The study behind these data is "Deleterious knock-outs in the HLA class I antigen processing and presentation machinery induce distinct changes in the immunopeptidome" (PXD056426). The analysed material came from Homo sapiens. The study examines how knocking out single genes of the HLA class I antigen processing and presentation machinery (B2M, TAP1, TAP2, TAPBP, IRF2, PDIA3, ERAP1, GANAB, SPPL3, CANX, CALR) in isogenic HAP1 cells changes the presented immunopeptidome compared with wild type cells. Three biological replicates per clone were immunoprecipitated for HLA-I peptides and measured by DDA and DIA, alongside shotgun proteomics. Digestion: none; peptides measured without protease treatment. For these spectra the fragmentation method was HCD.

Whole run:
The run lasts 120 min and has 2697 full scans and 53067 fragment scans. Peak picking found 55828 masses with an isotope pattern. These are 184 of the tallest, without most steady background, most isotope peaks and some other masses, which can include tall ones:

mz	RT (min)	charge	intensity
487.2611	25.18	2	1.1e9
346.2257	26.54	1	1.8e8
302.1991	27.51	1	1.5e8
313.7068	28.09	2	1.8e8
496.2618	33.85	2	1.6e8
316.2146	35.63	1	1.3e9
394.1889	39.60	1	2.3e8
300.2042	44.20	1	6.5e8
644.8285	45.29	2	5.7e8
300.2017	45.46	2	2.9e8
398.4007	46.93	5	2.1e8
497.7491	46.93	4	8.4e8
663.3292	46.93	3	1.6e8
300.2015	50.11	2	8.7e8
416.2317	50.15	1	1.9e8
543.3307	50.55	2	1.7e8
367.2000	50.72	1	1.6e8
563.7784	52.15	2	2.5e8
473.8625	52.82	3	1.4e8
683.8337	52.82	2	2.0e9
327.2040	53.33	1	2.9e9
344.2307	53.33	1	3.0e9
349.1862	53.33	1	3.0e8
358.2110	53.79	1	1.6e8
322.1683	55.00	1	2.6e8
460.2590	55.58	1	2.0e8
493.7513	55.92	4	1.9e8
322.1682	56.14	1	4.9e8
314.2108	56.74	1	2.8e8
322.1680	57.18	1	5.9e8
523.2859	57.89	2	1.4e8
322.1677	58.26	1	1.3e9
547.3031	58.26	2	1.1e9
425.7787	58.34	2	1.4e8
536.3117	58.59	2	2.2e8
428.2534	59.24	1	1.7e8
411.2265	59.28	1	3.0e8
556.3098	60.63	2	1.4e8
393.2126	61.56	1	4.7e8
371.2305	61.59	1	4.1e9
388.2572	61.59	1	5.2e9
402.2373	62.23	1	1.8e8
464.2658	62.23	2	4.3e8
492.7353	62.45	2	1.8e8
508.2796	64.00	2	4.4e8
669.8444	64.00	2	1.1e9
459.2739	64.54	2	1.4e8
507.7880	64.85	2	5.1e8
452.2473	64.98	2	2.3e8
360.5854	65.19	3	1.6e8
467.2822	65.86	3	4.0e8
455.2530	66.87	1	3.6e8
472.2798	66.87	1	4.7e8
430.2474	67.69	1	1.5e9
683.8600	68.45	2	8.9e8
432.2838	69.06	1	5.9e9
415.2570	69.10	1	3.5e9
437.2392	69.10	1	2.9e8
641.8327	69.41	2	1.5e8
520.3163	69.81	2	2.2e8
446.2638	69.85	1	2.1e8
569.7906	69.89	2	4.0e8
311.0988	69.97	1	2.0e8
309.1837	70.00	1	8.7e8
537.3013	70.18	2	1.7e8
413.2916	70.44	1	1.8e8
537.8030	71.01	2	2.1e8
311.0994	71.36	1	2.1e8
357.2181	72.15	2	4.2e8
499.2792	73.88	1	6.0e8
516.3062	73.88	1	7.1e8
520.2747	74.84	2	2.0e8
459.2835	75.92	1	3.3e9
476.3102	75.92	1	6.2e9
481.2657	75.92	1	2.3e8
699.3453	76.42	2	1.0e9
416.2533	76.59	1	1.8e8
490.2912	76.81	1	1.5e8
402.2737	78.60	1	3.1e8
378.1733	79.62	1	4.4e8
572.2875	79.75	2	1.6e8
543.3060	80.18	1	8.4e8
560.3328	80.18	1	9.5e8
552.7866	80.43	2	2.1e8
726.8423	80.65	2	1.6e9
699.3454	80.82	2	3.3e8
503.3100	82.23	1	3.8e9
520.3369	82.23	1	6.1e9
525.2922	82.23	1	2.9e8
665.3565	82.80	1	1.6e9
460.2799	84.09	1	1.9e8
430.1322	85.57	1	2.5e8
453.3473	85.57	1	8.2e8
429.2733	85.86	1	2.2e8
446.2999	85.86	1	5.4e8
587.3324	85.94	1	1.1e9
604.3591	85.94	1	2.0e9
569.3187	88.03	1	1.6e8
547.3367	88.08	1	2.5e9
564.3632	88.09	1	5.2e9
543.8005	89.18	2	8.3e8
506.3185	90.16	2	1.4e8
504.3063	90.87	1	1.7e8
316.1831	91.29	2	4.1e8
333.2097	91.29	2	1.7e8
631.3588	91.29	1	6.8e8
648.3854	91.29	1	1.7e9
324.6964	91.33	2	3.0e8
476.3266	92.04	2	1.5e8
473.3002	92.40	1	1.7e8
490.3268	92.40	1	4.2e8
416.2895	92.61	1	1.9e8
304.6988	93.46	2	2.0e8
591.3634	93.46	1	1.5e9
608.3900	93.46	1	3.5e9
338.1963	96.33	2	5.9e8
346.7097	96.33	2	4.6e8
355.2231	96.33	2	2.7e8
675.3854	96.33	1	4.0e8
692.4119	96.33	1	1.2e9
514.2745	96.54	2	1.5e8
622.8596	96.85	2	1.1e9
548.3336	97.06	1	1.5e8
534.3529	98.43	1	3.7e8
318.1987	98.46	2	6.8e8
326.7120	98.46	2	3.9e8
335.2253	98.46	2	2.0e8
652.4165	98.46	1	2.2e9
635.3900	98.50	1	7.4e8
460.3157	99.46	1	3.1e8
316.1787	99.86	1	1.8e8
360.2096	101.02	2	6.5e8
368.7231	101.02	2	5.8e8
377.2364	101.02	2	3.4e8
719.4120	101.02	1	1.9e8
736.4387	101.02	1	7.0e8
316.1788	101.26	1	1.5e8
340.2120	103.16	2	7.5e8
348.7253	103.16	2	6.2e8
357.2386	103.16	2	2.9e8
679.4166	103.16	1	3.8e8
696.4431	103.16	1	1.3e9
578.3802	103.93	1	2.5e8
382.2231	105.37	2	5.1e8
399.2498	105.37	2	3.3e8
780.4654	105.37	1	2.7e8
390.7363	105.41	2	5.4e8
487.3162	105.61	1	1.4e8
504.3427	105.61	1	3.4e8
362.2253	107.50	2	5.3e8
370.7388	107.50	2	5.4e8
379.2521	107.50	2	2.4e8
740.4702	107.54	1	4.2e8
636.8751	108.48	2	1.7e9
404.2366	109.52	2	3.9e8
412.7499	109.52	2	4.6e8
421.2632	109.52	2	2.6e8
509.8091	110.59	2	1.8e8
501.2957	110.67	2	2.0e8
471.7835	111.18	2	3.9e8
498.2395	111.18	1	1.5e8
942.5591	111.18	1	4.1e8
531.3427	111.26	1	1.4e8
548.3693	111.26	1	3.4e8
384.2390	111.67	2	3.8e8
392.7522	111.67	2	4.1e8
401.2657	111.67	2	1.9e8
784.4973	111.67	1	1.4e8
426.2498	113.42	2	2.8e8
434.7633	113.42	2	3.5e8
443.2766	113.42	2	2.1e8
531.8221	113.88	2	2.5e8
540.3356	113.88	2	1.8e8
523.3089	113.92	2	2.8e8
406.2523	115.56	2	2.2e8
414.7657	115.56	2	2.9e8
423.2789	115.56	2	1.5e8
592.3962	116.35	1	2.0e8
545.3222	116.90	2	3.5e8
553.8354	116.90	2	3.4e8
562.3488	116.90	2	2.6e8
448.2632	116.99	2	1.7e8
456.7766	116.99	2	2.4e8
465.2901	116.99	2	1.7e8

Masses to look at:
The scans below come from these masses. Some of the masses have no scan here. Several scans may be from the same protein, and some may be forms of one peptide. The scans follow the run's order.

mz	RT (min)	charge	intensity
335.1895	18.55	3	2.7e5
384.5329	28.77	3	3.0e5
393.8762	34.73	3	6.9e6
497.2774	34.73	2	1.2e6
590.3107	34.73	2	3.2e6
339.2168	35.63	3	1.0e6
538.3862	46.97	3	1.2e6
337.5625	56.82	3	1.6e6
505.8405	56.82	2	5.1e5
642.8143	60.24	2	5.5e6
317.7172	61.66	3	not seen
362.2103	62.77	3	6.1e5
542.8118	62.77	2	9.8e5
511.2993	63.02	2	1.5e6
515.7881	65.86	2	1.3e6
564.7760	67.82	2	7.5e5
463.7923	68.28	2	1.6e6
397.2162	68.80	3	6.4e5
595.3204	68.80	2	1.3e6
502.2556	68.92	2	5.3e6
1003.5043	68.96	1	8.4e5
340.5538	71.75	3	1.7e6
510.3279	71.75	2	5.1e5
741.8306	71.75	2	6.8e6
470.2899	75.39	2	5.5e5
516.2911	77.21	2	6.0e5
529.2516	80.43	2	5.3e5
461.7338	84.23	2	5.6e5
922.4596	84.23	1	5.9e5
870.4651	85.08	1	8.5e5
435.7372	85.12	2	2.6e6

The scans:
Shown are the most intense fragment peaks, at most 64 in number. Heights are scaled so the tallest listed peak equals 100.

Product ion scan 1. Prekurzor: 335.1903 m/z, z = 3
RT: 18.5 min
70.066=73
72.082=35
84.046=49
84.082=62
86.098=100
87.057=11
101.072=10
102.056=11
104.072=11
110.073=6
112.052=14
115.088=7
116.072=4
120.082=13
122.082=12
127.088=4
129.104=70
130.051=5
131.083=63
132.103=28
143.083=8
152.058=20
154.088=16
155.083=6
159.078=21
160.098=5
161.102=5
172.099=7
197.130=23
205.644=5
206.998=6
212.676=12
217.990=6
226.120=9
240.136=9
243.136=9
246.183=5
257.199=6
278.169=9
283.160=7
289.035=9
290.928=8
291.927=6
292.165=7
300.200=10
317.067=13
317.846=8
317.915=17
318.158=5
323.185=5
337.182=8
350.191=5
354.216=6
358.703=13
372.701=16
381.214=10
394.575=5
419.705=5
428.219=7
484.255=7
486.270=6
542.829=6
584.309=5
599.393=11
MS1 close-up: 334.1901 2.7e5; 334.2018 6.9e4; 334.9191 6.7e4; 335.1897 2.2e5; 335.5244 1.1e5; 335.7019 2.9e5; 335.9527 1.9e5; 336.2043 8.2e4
Putative peptide: KESKEAAQL
Match confidence: 0.90
Interpreted peaks:
m/z 132.103: y1 +L
m/z 337.182: b6++
m/z 372.701: b7++ +A
m/z 243.136: y2-NH3
m/z 240.136: b2-H2O
m/z 584.309: b5-H2O
m/z 428.219: b8-NH3++
m/z 84.046: immonium E-H2O
m/z 84.082: immonium K-NH3
m/z 86.098: immonium L/I
m/z 101.072: immonium Q
m/z 102.056: immonium E

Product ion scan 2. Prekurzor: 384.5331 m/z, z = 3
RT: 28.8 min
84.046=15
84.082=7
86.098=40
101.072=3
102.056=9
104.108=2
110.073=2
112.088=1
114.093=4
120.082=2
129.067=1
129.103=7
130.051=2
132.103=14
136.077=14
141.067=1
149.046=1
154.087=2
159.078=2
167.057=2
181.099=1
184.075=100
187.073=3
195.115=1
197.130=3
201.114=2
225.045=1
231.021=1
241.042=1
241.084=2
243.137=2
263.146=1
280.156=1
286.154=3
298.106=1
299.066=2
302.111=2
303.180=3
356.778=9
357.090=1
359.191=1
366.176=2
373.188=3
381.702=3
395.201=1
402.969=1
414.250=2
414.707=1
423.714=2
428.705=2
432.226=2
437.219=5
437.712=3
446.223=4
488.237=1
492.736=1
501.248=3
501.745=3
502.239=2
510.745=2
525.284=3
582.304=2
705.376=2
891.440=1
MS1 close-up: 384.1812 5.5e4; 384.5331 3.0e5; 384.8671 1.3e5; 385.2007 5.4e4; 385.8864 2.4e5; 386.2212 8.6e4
Putative peptide: REKYQGEEL
Match confidence: 0.99
Interpreted peaks:
m/z 132.103: y1 +L
m/z 286.154: b2 +RE
m/z 414.250: b3 +K
m/z 705.376: b5 +YQ
m/z 381.702: b6++ +G
m/z 891.440: b7 +E
m/z 446.223: b7++
m/z 510.745: b8++ +E
m/z 114.093: y1-H2O
m/z 243.137: y2-H2O
m/z 280.156: b4-H2O++
m/z 373.188: b6-NH3++
m/z 437.219: b7-H2O++
m/z 437.712: b7-NH3++
m/z 501.745: b8-H2O++
m/z 84.046: immonium E-H2O
m/z 84.082: immonium K-NH3
m/z 86.098: immonium L/I
m/z 101.072: immonium Q
m/z 102.056: immonium E
m/z 112.088: immonium R-NH3
m/z 136.077: immonium Y
m/z 502.239: b8-H2O++ isotope

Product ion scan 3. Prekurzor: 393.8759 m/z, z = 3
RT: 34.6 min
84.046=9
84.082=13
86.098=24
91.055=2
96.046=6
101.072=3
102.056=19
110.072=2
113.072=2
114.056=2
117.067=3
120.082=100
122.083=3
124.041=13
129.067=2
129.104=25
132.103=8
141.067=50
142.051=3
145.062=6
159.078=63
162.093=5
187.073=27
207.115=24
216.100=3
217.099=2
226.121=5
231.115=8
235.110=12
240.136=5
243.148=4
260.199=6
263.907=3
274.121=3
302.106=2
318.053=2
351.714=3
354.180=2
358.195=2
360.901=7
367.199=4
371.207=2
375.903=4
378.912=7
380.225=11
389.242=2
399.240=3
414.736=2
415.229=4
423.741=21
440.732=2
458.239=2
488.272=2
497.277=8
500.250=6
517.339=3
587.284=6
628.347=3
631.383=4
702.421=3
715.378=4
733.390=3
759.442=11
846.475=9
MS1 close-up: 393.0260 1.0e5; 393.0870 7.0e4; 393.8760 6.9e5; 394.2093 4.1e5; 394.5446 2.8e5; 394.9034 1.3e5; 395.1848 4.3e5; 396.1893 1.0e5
Putative peptide: GEFSGANKEKL
Match confidence: 0.99
Interpreted peaks:
m/z 132.103: y1 +L
m/z 260.199: y2 +K
m/z 389.242: y3 +E
m/z 517.339: y4 +K
m/z 631.383: y5 +N
m/z 702.421: y6 +A
m/z 351.714: y6++
m/z 759.442: y7 +G
m/z 380.225: y7++
m/z 846.475: y8 +S
m/z 423.741: y8++
m/z 497.277: y9++ +F
m/z 187.073: b2 +GE
m/z 414.736: y8-H2O++
m/z 415.229: y8-NH3++
m/z 488.272: y9-H2O++
m/z 159.078: a2
m/z 101.072: internal-GA-CO
m/z 117.067: internal-SG-CO
m/z 129.067: internal-GA
m/z 145.062: internal-SG
m/z 207.115: internal-FS-CO
m/z 216.100: internal-SGA
m/z 217.099: internal-FS-H2O
m/z 235.110: internal-FS
m/z 243.148: internal-NK
m/z 371.207: internal-GANK
m/z 84.046: immonium E-H2O
m/z 84.082: immonium K-NH3
m/z 86.098: immonium L/I
m/z 102.056: immonium E
m/z 120.082: immonium F

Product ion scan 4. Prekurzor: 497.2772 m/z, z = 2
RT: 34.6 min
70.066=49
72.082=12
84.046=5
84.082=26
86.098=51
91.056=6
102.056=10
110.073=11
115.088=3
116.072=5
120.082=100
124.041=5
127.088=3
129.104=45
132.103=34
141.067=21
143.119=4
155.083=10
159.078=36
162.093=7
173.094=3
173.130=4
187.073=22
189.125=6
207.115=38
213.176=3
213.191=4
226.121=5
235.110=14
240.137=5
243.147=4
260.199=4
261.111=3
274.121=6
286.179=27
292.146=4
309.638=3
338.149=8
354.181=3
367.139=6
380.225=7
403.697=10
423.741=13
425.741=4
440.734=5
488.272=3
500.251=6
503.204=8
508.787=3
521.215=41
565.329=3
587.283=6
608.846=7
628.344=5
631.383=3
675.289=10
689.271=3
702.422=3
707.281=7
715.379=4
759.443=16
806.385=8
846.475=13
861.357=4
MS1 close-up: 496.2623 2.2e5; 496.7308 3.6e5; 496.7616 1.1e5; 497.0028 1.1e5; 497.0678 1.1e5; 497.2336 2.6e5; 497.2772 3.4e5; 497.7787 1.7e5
Against scan 3, this peptide measures about 186.07 Da lighter. Shared peaks include that scan's y1, y2, y5, y6, y7, y7++, y8 and y8++.
Putative peptide: FSGANKEKL
Match confidence: 0.99
Interpreted peaks:
m/z 132.103: y1 +L
m/z 260.199: y2 +K
m/z 631.383: y5 +NKE
m/z 702.422: y6 +A
m/z 759.443: y7 +G
m/z 380.225: y7++
m/z 846.475: y8 +S
m/z 423.741: y8++
m/z 235.110: b2 +FS
m/z 274.121: b3-H2O
m/z 207.115: a2
m/z 488.272: p-H2O++
m/z 84.046: immonium E-H2O
m/z 84.082: immonium K-NH3
m/z 86.098: immonium L/I
m/z 102.056: immonium E
m/z 120.082: immonium F

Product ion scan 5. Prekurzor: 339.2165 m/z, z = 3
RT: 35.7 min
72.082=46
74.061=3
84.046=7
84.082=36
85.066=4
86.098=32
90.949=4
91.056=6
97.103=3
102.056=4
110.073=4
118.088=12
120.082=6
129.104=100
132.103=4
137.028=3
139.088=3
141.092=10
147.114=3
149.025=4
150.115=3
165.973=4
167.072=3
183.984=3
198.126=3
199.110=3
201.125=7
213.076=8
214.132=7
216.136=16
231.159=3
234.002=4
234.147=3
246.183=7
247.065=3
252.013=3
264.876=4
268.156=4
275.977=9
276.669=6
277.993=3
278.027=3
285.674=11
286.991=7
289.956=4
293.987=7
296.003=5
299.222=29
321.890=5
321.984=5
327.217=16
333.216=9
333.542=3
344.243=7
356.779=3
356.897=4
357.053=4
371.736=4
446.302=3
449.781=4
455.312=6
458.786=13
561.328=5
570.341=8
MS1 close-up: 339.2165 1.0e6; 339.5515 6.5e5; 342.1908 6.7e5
Putative peptide: RGIKDLSKV
Match confidence: 0.99
Interpreted peaks:
m/z 118.088: y1 +V
m/z 246.183: y2 +K
m/z 333.216: y3 +S
m/z 446.302: y4 +L
m/z 561.328: y5 +D
m/z 214.132: b2 +RG
m/z 327.217: b3 +I
m/z 455.312: b4 +K
m/z 570.341: b5 +D
m/z 285.674: b5++
m/z 449.781: b8++ +LSK
m/z 276.669: b5-H2O++
m/z 299.222: a3
m/z 333.542: p-NH3+++
m/z 72.082: immonium V
m/z 84.082: immonium K-NH3
m/z 86.098: immonium L/I

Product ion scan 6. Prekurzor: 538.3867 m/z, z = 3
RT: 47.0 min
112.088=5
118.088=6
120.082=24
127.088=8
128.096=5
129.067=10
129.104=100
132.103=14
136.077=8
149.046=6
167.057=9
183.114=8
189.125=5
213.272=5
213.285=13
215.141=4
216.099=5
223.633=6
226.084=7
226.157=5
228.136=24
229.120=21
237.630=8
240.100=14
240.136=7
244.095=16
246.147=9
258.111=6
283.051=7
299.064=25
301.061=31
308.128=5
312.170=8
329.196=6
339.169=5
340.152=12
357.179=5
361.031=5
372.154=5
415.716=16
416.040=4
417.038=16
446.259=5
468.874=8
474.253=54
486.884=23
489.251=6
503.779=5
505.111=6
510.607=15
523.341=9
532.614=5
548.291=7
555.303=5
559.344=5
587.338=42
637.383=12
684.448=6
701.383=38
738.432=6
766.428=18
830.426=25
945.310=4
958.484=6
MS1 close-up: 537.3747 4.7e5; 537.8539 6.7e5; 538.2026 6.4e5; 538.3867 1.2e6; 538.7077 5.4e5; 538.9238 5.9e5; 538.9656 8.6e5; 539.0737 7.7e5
Putative peptide: none found

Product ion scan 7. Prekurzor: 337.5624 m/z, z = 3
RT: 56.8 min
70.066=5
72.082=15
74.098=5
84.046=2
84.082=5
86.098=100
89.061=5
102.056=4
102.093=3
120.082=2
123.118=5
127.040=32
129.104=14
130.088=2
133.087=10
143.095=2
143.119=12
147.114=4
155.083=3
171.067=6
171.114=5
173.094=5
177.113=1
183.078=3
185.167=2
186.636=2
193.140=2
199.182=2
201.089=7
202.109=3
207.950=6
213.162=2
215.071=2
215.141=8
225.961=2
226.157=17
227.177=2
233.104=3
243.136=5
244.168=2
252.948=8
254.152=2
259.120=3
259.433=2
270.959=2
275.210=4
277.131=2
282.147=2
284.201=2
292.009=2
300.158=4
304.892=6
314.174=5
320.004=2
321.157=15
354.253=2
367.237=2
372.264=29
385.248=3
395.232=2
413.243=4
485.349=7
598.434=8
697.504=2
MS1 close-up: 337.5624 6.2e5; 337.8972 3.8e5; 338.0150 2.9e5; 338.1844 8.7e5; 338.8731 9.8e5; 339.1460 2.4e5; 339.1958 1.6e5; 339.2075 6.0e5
Putative peptide: AEVIILPKK
Match confidence: 0.99
Interpreted peaks:
m/z 147.114: y1 +K
m/z 275.210: y2 +K
m/z 372.264: y3 +P
m/z 186.636: y3++
m/z 485.349: y4 +L
m/z 598.434: y5 +I
m/z 201.089: b2 +AE
m/z 300.158: b3 +V
m/z 413.243: b4 +I
m/z 129.104: y1-H2O
m/z 130.088: y1-NH3
m/z 354.253: y3-H2O
m/z 183.078: b2-H2O
m/z 282.147: b3-H2O
m/z 395.232: b4-H2O
m/z 173.094: a2
m/z 385.248: a4
m/z 185.167: internal-VI-CO
m/z 199.182: internal-II-CO
m/z 213.162: internal-VI
m/z 226.157: internal-PK
m/z 227.177: internal-II
m/z 70.066: immonium P
m/z 72.082: immonium V
m/z 84.046: immonium E-H2O
m/z 84.082: immonium K-NH3
m/z 86.098: immonium L/I
m/z 102.056: immonium E

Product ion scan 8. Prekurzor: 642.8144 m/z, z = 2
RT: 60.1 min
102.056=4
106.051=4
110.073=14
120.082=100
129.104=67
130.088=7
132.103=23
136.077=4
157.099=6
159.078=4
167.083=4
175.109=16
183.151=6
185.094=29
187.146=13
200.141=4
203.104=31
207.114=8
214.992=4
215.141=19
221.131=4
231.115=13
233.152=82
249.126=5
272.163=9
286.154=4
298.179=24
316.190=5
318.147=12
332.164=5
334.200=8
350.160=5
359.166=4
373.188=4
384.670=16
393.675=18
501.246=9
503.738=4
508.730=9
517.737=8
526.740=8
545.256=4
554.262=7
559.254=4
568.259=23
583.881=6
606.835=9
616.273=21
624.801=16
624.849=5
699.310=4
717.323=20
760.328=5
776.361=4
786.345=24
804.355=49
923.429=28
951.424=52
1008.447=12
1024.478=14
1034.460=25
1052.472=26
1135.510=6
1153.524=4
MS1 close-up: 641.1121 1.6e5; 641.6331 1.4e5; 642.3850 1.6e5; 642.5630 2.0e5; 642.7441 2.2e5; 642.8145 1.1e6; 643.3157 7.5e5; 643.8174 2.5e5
Putative peptide: RESQDTSFTTL
Match confidence: 0.99
Interpreted peaks:
m/z 132.103: y1 +L
m/z 233.152: y2 +T
m/z 334.200: y3 +T
m/z 286.154: b2 +RE
m/z 373.188: b3 +S
m/z 501.246: b4 +Q
m/z 616.273: b5 +D
m/z 717.323: b6 +T
m/z 359.166: b6++
m/z 804.355: b7 +S
m/z 951.424: b8 +F
m/z 1052.472: b9 +T
m/z 526.740: b9++
m/z 1153.524: b10 +T
m/z 215.141: y2-H2O
m/z 316.190: y3-H2O
m/z 699.310: b6-H2O
m/z 350.160: b6-H2O++
m/z 786.345: b7-H2O
m/z 393.675: b7-H2O++
m/z 1034.460: b9-H2O
m/z 517.737: b9-H2O++
m/z 1135.510: b10-H2O
m/z 568.259: b10-H2O++
m/z 776.361: a7
m/z 923.429: a8
m/z 1024.478: a9
m/z 175.109: internal-TT-CO
m/z 185.094: internal-TT-H2O
m/z 203.104: internal-TT
m/z 221.131: internal-FT-CO
m/z 231.115: internal-FT-H2O
m/z 249.126: internal-FT
m/z 102.056: immonium E
m/z 120.082: immonium F

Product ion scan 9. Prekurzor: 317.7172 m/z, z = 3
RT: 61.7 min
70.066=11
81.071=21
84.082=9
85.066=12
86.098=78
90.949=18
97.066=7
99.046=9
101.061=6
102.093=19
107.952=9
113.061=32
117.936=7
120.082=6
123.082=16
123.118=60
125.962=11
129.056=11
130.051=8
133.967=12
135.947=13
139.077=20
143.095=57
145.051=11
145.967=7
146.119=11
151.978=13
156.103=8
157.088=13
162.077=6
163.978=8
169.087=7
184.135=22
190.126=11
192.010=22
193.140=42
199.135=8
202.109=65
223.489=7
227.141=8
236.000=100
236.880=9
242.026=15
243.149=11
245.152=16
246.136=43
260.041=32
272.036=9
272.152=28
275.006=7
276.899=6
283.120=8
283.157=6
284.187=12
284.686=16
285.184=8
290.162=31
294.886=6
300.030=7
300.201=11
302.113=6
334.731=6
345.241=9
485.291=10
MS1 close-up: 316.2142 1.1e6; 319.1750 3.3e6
Putative peptide: no confident match

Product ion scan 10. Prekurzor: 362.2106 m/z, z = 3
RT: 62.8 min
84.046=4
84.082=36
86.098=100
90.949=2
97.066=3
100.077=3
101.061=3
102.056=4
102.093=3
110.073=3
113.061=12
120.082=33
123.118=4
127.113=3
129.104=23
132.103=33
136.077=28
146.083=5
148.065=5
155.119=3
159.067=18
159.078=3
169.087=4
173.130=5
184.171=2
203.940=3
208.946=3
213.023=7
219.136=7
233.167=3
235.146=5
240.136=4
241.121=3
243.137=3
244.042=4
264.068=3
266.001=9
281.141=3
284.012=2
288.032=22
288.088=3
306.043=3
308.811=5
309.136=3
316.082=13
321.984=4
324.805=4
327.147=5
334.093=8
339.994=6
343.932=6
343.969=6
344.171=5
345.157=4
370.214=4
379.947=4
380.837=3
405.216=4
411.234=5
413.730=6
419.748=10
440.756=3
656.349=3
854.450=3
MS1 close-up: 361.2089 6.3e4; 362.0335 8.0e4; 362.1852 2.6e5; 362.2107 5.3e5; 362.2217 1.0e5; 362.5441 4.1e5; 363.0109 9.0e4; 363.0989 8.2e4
Putative peptide: KEFKAYVSL
Match confidence: 0.90
Interpreted peaks:
m/z 132.103: y1 +L
m/z 219.136: y2 +S
m/z 405.216: b3 +KEF
m/z 240.136: b2-H2O
m/z 241.121: b2-NH3
m/z 84.046: immonium E-H2O
m/z 84.082: immonium K-NH3
m/z 86.098: immonium L/I
m/z 102.056: immonium E
m/z 120.082: immonium F
m/z 136.077: immonium Y

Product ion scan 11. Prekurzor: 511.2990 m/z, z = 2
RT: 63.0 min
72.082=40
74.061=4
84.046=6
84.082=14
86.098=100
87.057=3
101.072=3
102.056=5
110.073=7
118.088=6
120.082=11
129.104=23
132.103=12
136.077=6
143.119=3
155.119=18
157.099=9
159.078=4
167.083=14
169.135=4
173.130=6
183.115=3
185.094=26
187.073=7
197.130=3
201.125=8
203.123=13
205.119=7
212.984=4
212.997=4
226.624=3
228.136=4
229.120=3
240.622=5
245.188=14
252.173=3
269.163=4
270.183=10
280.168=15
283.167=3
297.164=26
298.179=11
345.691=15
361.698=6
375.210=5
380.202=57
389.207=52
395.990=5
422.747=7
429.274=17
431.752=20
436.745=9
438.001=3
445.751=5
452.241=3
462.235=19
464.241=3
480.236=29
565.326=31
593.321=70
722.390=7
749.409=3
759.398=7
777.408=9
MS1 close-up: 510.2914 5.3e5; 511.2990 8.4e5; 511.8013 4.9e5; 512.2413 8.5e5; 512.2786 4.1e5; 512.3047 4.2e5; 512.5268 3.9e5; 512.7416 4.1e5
Putative peptide: REGHLPSIL
Match confidence: 0.80
Competing matches: REGHLPSLL 0.15
I/L variants: identical fragment masses.
Interpreted peaks for the first candidate:
m/z 132.103: y1 +L
m/z 245.188: y2 +I
m/z 429.274: y4 +PS
m/z 480.236: b4
m/z 240.622: b4++
m/z 593.321: b5 +L
m/z 297.164: b5++
m/z 345.691: b6++ +P
m/z 777.408: b7 +S
m/z 389.207: b7++
m/z 445.751: b8++ +I
m/z 759.398: b7-H2O
m/z 380.202: b7-H2O++
m/z 436.745: b8-H2O++
m/z 452.241: a4
m/z 565.326: a5
m/z 749.409: a7
m/z 157.099: internal-PS-CO
m/z 159.078: internal-EG-CO
m/z 167.083: internal-PS-H2O
m/z 173.130: internal-SI-CO
m/z 183.115: internal-SI-H2O
m/z 185.094: internal-PS
m/z 187.073: internal-EG
m/z 201.125: internal-SI
m/z 280.168: internal-LPS-H2O
m/z 298.179: internal-LPS
m/z 84.046: immonium E-H2O
m/z 86.098: immonium L/I
m/z 102.056: immonium E
m/z 110.073: immonium H

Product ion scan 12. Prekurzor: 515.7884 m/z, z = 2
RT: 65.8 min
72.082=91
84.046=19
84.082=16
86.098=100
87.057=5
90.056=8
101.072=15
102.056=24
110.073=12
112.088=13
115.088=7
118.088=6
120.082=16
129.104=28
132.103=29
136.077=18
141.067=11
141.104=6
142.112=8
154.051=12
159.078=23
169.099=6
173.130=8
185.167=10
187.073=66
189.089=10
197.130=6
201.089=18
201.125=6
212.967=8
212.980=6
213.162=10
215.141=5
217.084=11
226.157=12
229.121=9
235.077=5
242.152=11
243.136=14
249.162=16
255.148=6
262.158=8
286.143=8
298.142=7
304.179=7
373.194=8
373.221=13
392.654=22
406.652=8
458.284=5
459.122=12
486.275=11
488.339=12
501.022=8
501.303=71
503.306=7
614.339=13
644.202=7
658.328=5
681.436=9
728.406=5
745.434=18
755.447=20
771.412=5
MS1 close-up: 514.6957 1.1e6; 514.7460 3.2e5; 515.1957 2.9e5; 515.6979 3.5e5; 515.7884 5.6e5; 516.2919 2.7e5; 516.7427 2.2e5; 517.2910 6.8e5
Putative peptide: GEVPKM[Oxidation]IQL
Match confidence: 0.99
Interpreted peaks:
m/z 132.103: y1 +L
m/z 745.434: y6
m/z 373.221: y6++
m/z 187.073: b2 +GE
m/z 286.143: b3 +V
m/z 658.328: b6 +PKM[Oxidation]
m/z 771.412: b7 +I
m/z 242.152: y2-H2O
m/z 243.136: y2-NH3
m/z 681.436: y6-CH4SO
m/z 728.406: y6-NH3
m/z 159.078: a2
m/z 373.194: internal-PKM[Oxidation]
m/z 486.275: internal-PKM[Oxidation]I
m/z 614.339: internal-PKM[Oxidation]IQ
m/z 72.082: immonium V
m/z 84.046: immonium E-H2O
m/z 84.082: immonium K-NH3
m/z 86.098: immonium L/I
m/z 101.072: immonium Q
m/z 102.056: immonium E

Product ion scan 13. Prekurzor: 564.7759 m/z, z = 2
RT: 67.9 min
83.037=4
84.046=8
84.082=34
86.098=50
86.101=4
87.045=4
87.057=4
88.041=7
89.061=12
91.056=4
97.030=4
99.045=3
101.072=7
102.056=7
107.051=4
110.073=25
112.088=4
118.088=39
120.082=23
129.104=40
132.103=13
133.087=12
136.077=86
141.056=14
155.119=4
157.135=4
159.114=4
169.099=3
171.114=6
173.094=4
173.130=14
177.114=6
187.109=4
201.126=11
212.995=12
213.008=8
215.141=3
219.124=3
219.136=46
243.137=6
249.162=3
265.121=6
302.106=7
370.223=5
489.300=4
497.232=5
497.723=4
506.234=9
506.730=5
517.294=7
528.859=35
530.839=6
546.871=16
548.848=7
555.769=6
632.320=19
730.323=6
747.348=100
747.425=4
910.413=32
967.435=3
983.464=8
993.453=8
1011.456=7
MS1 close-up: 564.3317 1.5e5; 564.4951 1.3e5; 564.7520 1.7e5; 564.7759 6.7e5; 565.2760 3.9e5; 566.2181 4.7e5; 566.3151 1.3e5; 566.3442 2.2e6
Putative peptide: RVNFDDYTV
Match confidence: 0.99
Interpreted peaks:
m/z 118.088: y1 +V
m/z 219.136: y2 +T
m/z 497.232: y4 +DY
m/z 370.223: b3 +RVN
m/z 517.294: b4 +F
m/z 632.320: b5 +D
m/z 747.348: b6 +D
m/z 910.413: b7 +Y
m/z 1011.456: b8 +T
m/z 506.234: b8++
m/z 201.126: y2-H2O
m/z 730.323: b6-NH3
m/z 993.453: b8-H2O
m/z 497.723: b8-NH3++
m/z 489.300: a4
m/z 983.464: a8
m/z 555.769: p-H2O++
m/z 265.121: internal-YT
m/z 87.057: immonium N
m/z 88.041: immonium D
m/z 112.088: immonium R-NH3
m/z 120.082: immonium F
m/z 136.077: immonium Y
m/z 506.730: b8++ isotope

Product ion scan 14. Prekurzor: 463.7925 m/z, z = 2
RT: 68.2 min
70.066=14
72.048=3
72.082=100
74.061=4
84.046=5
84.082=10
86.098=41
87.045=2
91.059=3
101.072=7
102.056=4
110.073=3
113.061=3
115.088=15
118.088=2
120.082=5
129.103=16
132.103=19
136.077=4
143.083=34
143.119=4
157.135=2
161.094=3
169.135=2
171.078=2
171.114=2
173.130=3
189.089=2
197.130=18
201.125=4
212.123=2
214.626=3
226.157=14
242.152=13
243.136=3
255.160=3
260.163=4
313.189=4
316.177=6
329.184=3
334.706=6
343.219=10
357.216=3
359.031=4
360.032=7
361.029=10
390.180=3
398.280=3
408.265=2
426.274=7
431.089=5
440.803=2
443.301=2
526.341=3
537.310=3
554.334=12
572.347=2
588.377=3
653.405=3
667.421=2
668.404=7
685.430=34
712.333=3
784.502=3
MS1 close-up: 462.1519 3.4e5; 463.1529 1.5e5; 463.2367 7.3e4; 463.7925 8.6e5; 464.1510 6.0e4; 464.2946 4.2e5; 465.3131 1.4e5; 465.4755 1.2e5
Putative peptide: AAVPKSLQL
Match confidence: 0.99
Interpreted peaks:
m/z 132.103: y1 +L
m/z 260.163: y2 +Q
m/z 588.377: y5 +KSL
m/z 685.430: y6 +P
m/z 343.219: y6++
m/z 784.502: y7 +V
m/z 143.083: b2 +AA
m/z 242.152: b3 +V
m/z 554.334: b6 +PKS
m/z 667.421: b7 +L
m/z 243.136: y2-NH3
m/z 668.404: y6-NH3
m/z 334.706: y6-NH3++
m/z 537.310: b6-NH3
m/z 115.088: a2
m/z 526.341: a6
m/z 143.119: internal-AV-CO
m/z 169.135: internal-VP-CO
m/z 171.114: internal-AV
m/z 173.130: internal-SL-CO
m/z 197.130: internal-VP
m/z 201.125: internal-SL
m/z 226.157: internal-PK
m/z 313.189: internal-PKS
m/z 329.184: internal-SLQ
m/z 426.274: internal-PKSL
m/z 70.066: immonium P
m/z 72.082: immonium V
m/z 84.046: immonium Q-NH3
m/z 84.082: immonium K-NH3
m/z 86.098: immonium L/I
m/z 101.072: immonium Q

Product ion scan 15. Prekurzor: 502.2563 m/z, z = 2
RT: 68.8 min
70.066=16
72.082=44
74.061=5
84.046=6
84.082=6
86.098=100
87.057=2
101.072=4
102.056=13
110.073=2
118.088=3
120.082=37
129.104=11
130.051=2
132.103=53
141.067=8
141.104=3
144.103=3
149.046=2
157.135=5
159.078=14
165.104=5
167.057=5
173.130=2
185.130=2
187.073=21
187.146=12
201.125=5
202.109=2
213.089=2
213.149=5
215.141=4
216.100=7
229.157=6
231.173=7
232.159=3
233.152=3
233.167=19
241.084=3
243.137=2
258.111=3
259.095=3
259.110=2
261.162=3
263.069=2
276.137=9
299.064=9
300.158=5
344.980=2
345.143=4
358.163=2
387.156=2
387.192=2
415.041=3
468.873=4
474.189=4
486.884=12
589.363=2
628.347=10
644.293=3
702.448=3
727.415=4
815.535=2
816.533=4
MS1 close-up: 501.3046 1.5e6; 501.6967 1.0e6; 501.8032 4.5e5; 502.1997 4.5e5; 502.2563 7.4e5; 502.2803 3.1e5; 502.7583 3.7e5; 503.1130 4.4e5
Putative peptide: GEISQEEVL
Match confidence: 0.99
Interpreted peaks:
m/z 132.103: y1 +L
m/z 231.173: y2 +V
m/z 187.073: b2 +GE
m/z 300.158: b3 +I
m/z 387.192: b4 +S
m/z 644.293: b6 +QE
m/z 159.078: a2
m/z 173.130: internal-IS-CO
m/z 201.125: internal-IS
m/z 215.141: internal-EI-CO
m/z 216.100: internal-SQ
m/z 241.084: internal-EE-H2O
m/z 243.137: internal-EI
m/z 258.111: internal-QE
m/z 259.095: internal-EE
m/z 345.143: internal-SQE
m/z 358.163: internal-EEV
m/z 387.156: internal-QEE
m/z 474.189: internal-SQEE
m/z 72.082: immonium V
m/z 84.046: immonium E-H2O
m/z 86.098: immonium L/I
m/z 101.072: immonium Q
m/z 102.056: immonium E

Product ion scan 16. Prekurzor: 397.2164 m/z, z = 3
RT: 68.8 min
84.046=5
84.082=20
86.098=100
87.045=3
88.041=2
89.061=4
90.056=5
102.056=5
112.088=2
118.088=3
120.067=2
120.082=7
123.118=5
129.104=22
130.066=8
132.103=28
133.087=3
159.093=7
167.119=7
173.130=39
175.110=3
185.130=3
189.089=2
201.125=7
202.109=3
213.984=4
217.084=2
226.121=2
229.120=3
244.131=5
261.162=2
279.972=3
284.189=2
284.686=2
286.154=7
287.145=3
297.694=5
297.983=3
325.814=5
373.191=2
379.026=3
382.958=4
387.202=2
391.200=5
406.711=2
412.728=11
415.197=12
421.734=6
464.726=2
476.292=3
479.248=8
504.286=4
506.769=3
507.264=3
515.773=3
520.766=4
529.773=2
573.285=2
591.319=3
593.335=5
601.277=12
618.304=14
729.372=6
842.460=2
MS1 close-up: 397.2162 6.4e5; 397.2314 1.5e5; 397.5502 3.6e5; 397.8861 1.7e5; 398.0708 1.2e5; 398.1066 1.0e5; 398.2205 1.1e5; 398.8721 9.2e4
Putative peptide: REEWKLDTL
Match confidence: 0.99
Interpreted peaks:
m/z 132.103: y1 +L
m/z 286.154: b2 +RE
m/z 415.197: b3 +E
m/z 601.277: b4 +W
m/z 729.372: b5 +K
m/z 842.460: b6 +L
m/z 421.734: b6++
m/z 479.248: b7++ +D
m/z 529.773: b8++ +T
m/z 412.728: b6-H2O++
m/z 520.766: b8-H2O++
m/z 387.202: a3
m/z 573.285: a4
m/z 189.089: internal-DT-CO
m/z 201.125: internal-LD-CO
m/z 217.084: internal-DT
m/z 229.120: internal-LD
m/z 84.046: immonium E-H2O
m/z 84.082: immonium K-NH3
m/z 86.098: immonium L/I
m/z 88.041: immonium D
m/z 102.056: immonium E
m/z 112.088: immonium R-NH3
m/z 159.093: immonium W

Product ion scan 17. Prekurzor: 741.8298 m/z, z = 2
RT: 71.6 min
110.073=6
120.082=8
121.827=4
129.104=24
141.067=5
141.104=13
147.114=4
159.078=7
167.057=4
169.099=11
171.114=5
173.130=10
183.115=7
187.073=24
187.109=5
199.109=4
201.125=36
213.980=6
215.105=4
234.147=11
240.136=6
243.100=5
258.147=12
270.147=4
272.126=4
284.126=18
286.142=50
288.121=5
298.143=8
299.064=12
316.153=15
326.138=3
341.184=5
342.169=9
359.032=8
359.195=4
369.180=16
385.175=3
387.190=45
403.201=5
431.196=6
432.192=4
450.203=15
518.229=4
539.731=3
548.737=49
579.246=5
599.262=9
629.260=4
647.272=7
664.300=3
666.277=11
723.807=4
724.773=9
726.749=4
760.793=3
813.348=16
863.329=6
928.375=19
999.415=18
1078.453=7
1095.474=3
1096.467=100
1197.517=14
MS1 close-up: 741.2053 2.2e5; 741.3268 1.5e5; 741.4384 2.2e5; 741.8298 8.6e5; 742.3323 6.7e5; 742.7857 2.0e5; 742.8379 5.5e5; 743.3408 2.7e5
Putative peptide: no reliable match

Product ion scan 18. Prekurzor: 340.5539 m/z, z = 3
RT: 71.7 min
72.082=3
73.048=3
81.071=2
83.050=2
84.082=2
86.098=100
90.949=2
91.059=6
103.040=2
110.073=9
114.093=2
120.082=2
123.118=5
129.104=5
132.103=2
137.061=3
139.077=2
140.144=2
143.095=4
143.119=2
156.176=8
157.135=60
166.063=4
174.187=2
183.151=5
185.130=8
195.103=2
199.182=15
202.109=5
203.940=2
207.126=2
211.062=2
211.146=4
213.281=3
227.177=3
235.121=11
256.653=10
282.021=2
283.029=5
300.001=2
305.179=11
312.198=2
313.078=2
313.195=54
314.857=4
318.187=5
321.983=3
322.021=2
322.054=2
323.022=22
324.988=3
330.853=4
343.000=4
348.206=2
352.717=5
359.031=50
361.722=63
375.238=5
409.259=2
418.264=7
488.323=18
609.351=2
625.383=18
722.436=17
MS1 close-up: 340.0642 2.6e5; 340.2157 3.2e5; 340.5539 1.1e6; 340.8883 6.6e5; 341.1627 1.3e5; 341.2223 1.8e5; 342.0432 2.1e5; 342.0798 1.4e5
Putative peptide: AILPHLRSL
Match confidence: 0.99
Interpreted peaks:
m/z 132.103: y1 +L
m/z 375.238: y3 +RS
m/z 488.323: y4 +L
m/z 625.383: y5 +H
m/z 313.195: y5++
m/z 722.436: y6 +P
m/z 361.722: y6++
m/z 418.264: y7++ +L
m/z 185.130: b2 +AI
m/z 114.093: y1-H2O
m/z 352.717: y6-H2O++
m/z 409.259: y7-H2O++
m/z 157.135: a2
m/z 183.151: internal-LP-CO
m/z 199.182: internal-IL-CO
m/z 207.126: internal-PH-CO
m/z 211.146: internal-LP
m/z 227.177: internal-IL
m/z 235.121: internal-PH
m/z 348.206: internal-LPH
m/z 86.098: immonium L/I
m/z 110.073: immonium H

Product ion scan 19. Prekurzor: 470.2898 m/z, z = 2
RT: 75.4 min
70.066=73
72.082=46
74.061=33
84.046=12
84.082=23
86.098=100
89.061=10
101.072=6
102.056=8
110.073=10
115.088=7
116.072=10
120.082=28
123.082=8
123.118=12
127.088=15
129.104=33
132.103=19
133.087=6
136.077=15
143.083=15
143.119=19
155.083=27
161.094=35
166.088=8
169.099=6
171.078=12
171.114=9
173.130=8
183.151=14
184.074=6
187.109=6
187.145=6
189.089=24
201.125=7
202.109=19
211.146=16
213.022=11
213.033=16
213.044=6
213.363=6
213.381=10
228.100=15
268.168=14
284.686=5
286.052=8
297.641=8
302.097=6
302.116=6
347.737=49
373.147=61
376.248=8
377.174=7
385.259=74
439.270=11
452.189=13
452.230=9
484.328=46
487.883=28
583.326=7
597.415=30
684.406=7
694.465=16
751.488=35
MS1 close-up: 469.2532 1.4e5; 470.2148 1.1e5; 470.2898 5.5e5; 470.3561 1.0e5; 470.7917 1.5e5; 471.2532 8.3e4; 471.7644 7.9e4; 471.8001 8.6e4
Putative peptide: TSGPLVPRL
Match confidence: 0.99
Interpreted peaks:
m/z 132.103: y1 +L
m/z 385.259: y3 +PR
m/z 484.328: y4 +V
m/z 597.415: y5 +L
m/z 694.465: y6 +P
m/z 347.737: y6++
m/z 751.488: y7 +G
m/z 376.248: y7++
m/z 189.089: b2 +TS
m/z 171.078: b2-H2O
m/z 228.100: b3-H2O
m/z 74.061: a1
m/z 161.094: a2
m/z 127.088: internal-GP-CO
m/z 155.083: internal-GP
m/z 183.151: internal-PL-CO
m/z 211.146: internal-PL
m/z 268.168: internal-GPL
m/z 70.066: immonium P
m/z 72.082: immonium V
m/z 86.098: immonium L/I

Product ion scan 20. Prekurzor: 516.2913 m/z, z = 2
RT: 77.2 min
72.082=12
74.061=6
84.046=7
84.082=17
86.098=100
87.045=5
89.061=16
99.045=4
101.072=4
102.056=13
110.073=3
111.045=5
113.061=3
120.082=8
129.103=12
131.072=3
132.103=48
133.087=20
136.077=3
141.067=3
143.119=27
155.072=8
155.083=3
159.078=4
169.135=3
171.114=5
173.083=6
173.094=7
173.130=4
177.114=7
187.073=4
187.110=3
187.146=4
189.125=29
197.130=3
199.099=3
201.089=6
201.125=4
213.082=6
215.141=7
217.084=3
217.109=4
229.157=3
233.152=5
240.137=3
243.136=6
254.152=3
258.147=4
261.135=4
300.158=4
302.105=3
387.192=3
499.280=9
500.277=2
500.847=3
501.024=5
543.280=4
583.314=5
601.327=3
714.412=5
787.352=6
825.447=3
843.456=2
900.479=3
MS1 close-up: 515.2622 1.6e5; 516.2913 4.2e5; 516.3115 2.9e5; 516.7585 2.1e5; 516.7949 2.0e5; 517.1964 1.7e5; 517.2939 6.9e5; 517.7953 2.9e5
Putative peptide: KEELTLEGI
Match confidence: 0.99
Interpreted peaks:
m/z 132.103: y1 +I
m/z 189.125: y2 +G
m/z 258.147: b2 +KE
m/z 387.192: b3 +E
m/z 500.277: b4 +L
m/z 601.327: b5 +T
m/z 714.412: b6 +L
m/z 843.456: b7 +E
m/z 900.479: b8 +G
m/z 171.114: y2-H2O
m/z 300.158: y3-H2O
m/z 240.137: b2-H2O
m/z 583.314: b5-H2O
m/z 825.447: b7-H2O
m/z 159.078: internal-EG-CO
m/z 187.073: internal-EG
m/z 187.146: internal-LT-CO
m/z 197.130: internal-LT-H2O
m/z 215.141: internal-LT
m/z 243.136: internal-EL
m/z 74.061: immonium T
m/z 84.046: immonium E-H2O
m/z 84.082: immonium K-NH3
m/z 86.098: immonium L/I
m/z 102.056: immonium E

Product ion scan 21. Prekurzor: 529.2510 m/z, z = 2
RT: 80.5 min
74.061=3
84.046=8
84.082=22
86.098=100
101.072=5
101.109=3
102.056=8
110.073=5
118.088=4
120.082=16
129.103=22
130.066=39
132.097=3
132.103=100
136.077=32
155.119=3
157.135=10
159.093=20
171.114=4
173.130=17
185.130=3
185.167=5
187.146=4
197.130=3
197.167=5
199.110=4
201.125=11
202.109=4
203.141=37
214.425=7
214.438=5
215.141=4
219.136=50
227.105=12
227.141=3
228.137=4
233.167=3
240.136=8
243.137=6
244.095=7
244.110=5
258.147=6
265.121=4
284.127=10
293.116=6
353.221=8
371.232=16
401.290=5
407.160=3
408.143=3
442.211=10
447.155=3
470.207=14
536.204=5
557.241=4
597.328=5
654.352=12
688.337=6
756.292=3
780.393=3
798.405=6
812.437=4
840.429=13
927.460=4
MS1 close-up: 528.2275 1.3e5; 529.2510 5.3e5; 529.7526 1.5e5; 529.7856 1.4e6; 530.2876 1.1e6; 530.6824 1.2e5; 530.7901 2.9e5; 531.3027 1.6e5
Putative peptide: YEDQYGVAL
Match confidence: 0.99
Interpreted peaks:
m/z 132.103: y1 +L
m/z 203.141: y2 +A
m/z 293.116: b2 +YE
m/z 408.143: b3 +D
m/z 536.204: b4 +Q
m/z 756.292: b6 +YG
m/z 185.130: y2-H2O
m/z 265.121: a2
m/z 228.137: internal-GVA
m/z 407.160: internal-DQY
m/z 84.046: immonium E-H2O
m/z 86.098: immonium L/I
m/z 101.072: immonium Q
m/z 102.056: immonium E
m/z 136.077: immonium Y

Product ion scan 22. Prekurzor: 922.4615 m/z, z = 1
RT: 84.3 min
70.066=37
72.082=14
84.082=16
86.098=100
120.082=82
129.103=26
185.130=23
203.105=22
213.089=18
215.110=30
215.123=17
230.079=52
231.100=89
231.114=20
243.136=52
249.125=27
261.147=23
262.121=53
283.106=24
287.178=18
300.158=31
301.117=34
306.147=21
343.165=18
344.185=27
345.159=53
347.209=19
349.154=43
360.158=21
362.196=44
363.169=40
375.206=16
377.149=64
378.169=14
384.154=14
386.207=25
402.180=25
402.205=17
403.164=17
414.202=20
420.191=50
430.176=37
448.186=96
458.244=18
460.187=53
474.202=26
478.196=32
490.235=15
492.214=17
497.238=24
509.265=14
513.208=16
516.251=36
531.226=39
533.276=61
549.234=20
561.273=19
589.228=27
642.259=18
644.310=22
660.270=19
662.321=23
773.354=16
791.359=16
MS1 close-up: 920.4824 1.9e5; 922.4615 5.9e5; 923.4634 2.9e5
Putative peptide: IADGGFTEL
Match confidence: 0.99
Interpreted peaks:
m/z 261.147: y2 +EL
m/z 362.196: y3 +T
m/z 509.265: y4 +F
m/z 185.130: b2 +IA
m/z 300.158: b3 +D
m/z 414.202: b5 +GG
m/z 561.273: b6 +F
m/z 662.321: b7 +T
m/z 791.359: b8 +E
m/z 243.136: y2-H2O
m/z 344.185: y3-H2O
m/z 644.310: b7-H2O
m/z 773.354: b8-H2O
m/z 386.207: a5
m/z 533.276: a6
m/z 230.079: internal-DGG
m/z 262.121: internal-GGF
m/z 301.117: internal-ADGG
m/z 306.147: internal-GFT
m/z 360.158: internal-FTE-H2O
m/z 363.169: internal-GGFT
m/z 377.149: internal-DGGF
m/z 378.169: internal-FTE
m/z 86.098: immonium L/I
m/z 120.082: immonium F

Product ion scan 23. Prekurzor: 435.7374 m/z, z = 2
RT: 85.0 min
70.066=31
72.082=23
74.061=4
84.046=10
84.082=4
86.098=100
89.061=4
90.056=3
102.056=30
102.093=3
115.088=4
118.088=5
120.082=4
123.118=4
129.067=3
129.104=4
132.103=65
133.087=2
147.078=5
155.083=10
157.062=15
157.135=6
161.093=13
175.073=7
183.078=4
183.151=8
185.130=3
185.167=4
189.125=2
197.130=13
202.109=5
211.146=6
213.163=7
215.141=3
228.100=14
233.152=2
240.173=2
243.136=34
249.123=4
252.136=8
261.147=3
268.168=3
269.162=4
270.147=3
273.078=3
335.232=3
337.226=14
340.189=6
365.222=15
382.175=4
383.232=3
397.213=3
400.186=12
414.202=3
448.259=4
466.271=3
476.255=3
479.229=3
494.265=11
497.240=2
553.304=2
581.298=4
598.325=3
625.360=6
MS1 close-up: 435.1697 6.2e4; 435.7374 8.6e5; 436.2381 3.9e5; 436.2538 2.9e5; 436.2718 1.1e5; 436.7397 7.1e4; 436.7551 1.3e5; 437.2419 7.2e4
Putative peptide: SSAPGPLEL
Match confidence: 0.99
Interpreted peaks:
m/z 132.103: y1 +L
m/z 261.147: y2 +E
m/z 625.360: y6
m/z 175.073: b2 +SS
m/z 400.186: b5 +APG
m/z 497.240: b6 +P
m/z 243.136: y2-H2O
m/z 157.062: b2-H2O
m/z 228.100: b3-H2O
m/z 382.175: b5-H2O
m/z 479.229: b6-H2O
m/z 147.078: a2
m/z 155.083: internal-PG
m/z 183.151: internal-PL-CO
m/z 211.146: internal-PL
m/z 252.136: internal-PGP
m/z 268.168: internal-GPL
m/z 340.189: internal-PLE
m/z 365.222: internal-PGPL
m/z 397.213: internal-GPLE
m/z 494.265: internal-PGPLE
m/z 70.066: immonium P
m/z 84.046: immonium E-H2O
m/z 86.098: immonium L/I
m/z 102.056: immonium E

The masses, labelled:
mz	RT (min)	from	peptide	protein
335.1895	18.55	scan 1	KESKEAAQL	AP1G2
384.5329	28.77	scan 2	REKYQGEEL	MAP3K15
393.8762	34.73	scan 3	GEFSGANKEKL	TXN
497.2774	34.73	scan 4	FSGANKEKL	TXN
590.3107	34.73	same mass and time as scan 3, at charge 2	GEFSGANKEKL	TXN
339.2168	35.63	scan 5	RGIKDLSKV	LARS1
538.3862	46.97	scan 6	unassigned	-
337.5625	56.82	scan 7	AEVIILPKK	DKC1
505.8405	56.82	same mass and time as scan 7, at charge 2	AEVIILPKK	DKC1
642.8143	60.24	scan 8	RESQDTSFTTL	GFPT1
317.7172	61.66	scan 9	unassigned	-
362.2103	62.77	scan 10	KEFKAYVSL	CHD4 (or a close relative)
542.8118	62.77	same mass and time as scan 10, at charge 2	KEFKAYVSL	CHD4 (or a close relative)
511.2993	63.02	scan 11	REGHLPSIL (I or L uncertain)	SLC7A5 (or a close relative)
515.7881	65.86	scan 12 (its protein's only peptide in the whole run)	GEVPKM[Oxidation]IQL	DZIP1 (rests on one peptide)
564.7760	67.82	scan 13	RVNFDDYTV	GFPT1
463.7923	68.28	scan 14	AAVPKSLQL	AP1G2
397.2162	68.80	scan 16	REEWKLDTL	EIF4A1 (or a close relative)
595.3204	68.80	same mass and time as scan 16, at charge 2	REEWKLDTL	EIF4A1 (or a close relative)
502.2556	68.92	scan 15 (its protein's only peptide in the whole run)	GEISQEEVL	CCNF (rests on one peptide)
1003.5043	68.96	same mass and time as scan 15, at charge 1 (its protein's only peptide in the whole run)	GEISQEEVL	CCNF (rests on one peptide)
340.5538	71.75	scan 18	AILPHLRSL	SF3B1
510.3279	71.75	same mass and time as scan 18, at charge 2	AILPHLRSL	SF3B1
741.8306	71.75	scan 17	unassigned	-
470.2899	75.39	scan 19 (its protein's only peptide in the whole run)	TSGPLVPRL	TBX5 (rests on one peptide)
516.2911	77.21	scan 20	KEELTLEGI	EIF4A1 (or a close relative)
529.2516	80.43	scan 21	YEDQYGVAL	NIBAN2
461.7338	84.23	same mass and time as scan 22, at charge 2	IADGGFTEL	CHD4 (or a close relative)
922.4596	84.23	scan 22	IADGGFTEL	CHD4 (or a close relative)
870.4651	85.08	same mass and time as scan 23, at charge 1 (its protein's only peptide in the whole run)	SSAPGPLEL	ARHGDIA (rests on one peptide)
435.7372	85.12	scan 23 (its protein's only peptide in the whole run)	SSAPGPLEL	ARHGDIA (rests on one peptide)

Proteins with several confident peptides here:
- Scans 1 and 14: 2 peptides of AP-1 complex subunit gamma-like 2 (AP1G2, O75843). These scans cover residues 600-608 and 715-723 of its 785 residues.
- Scans 3 and 4: 2 peptides of Thioredoxin (TXN, P10599). These scans cover residues 87-97 of its 105 residues.
- Scans 8 and 13: 2 peptides of Glutamine--fructose-6-phosphate aminotransferase [isomerizing] 1 (GFPT1, Q06210). These scans cover residues 163-173 and 361-369 of its 699 residues.
- Scans 10 and 22: 2 peptides of Chromodomain-helicase-DNA-binding protein 4 (CHD4, Q14839). These scans cover residues 1454-1462 and 1700-1708 of its 1912 residues. Each could also come from a close relative.
- Scans 16 and 20: 2 peptides of Eukaryotic initiation factor 4A-I (EIF4A1, P60842). These scans cover residues 238-246 and 255-263 of its 406 residues. Each could also come from a close relative.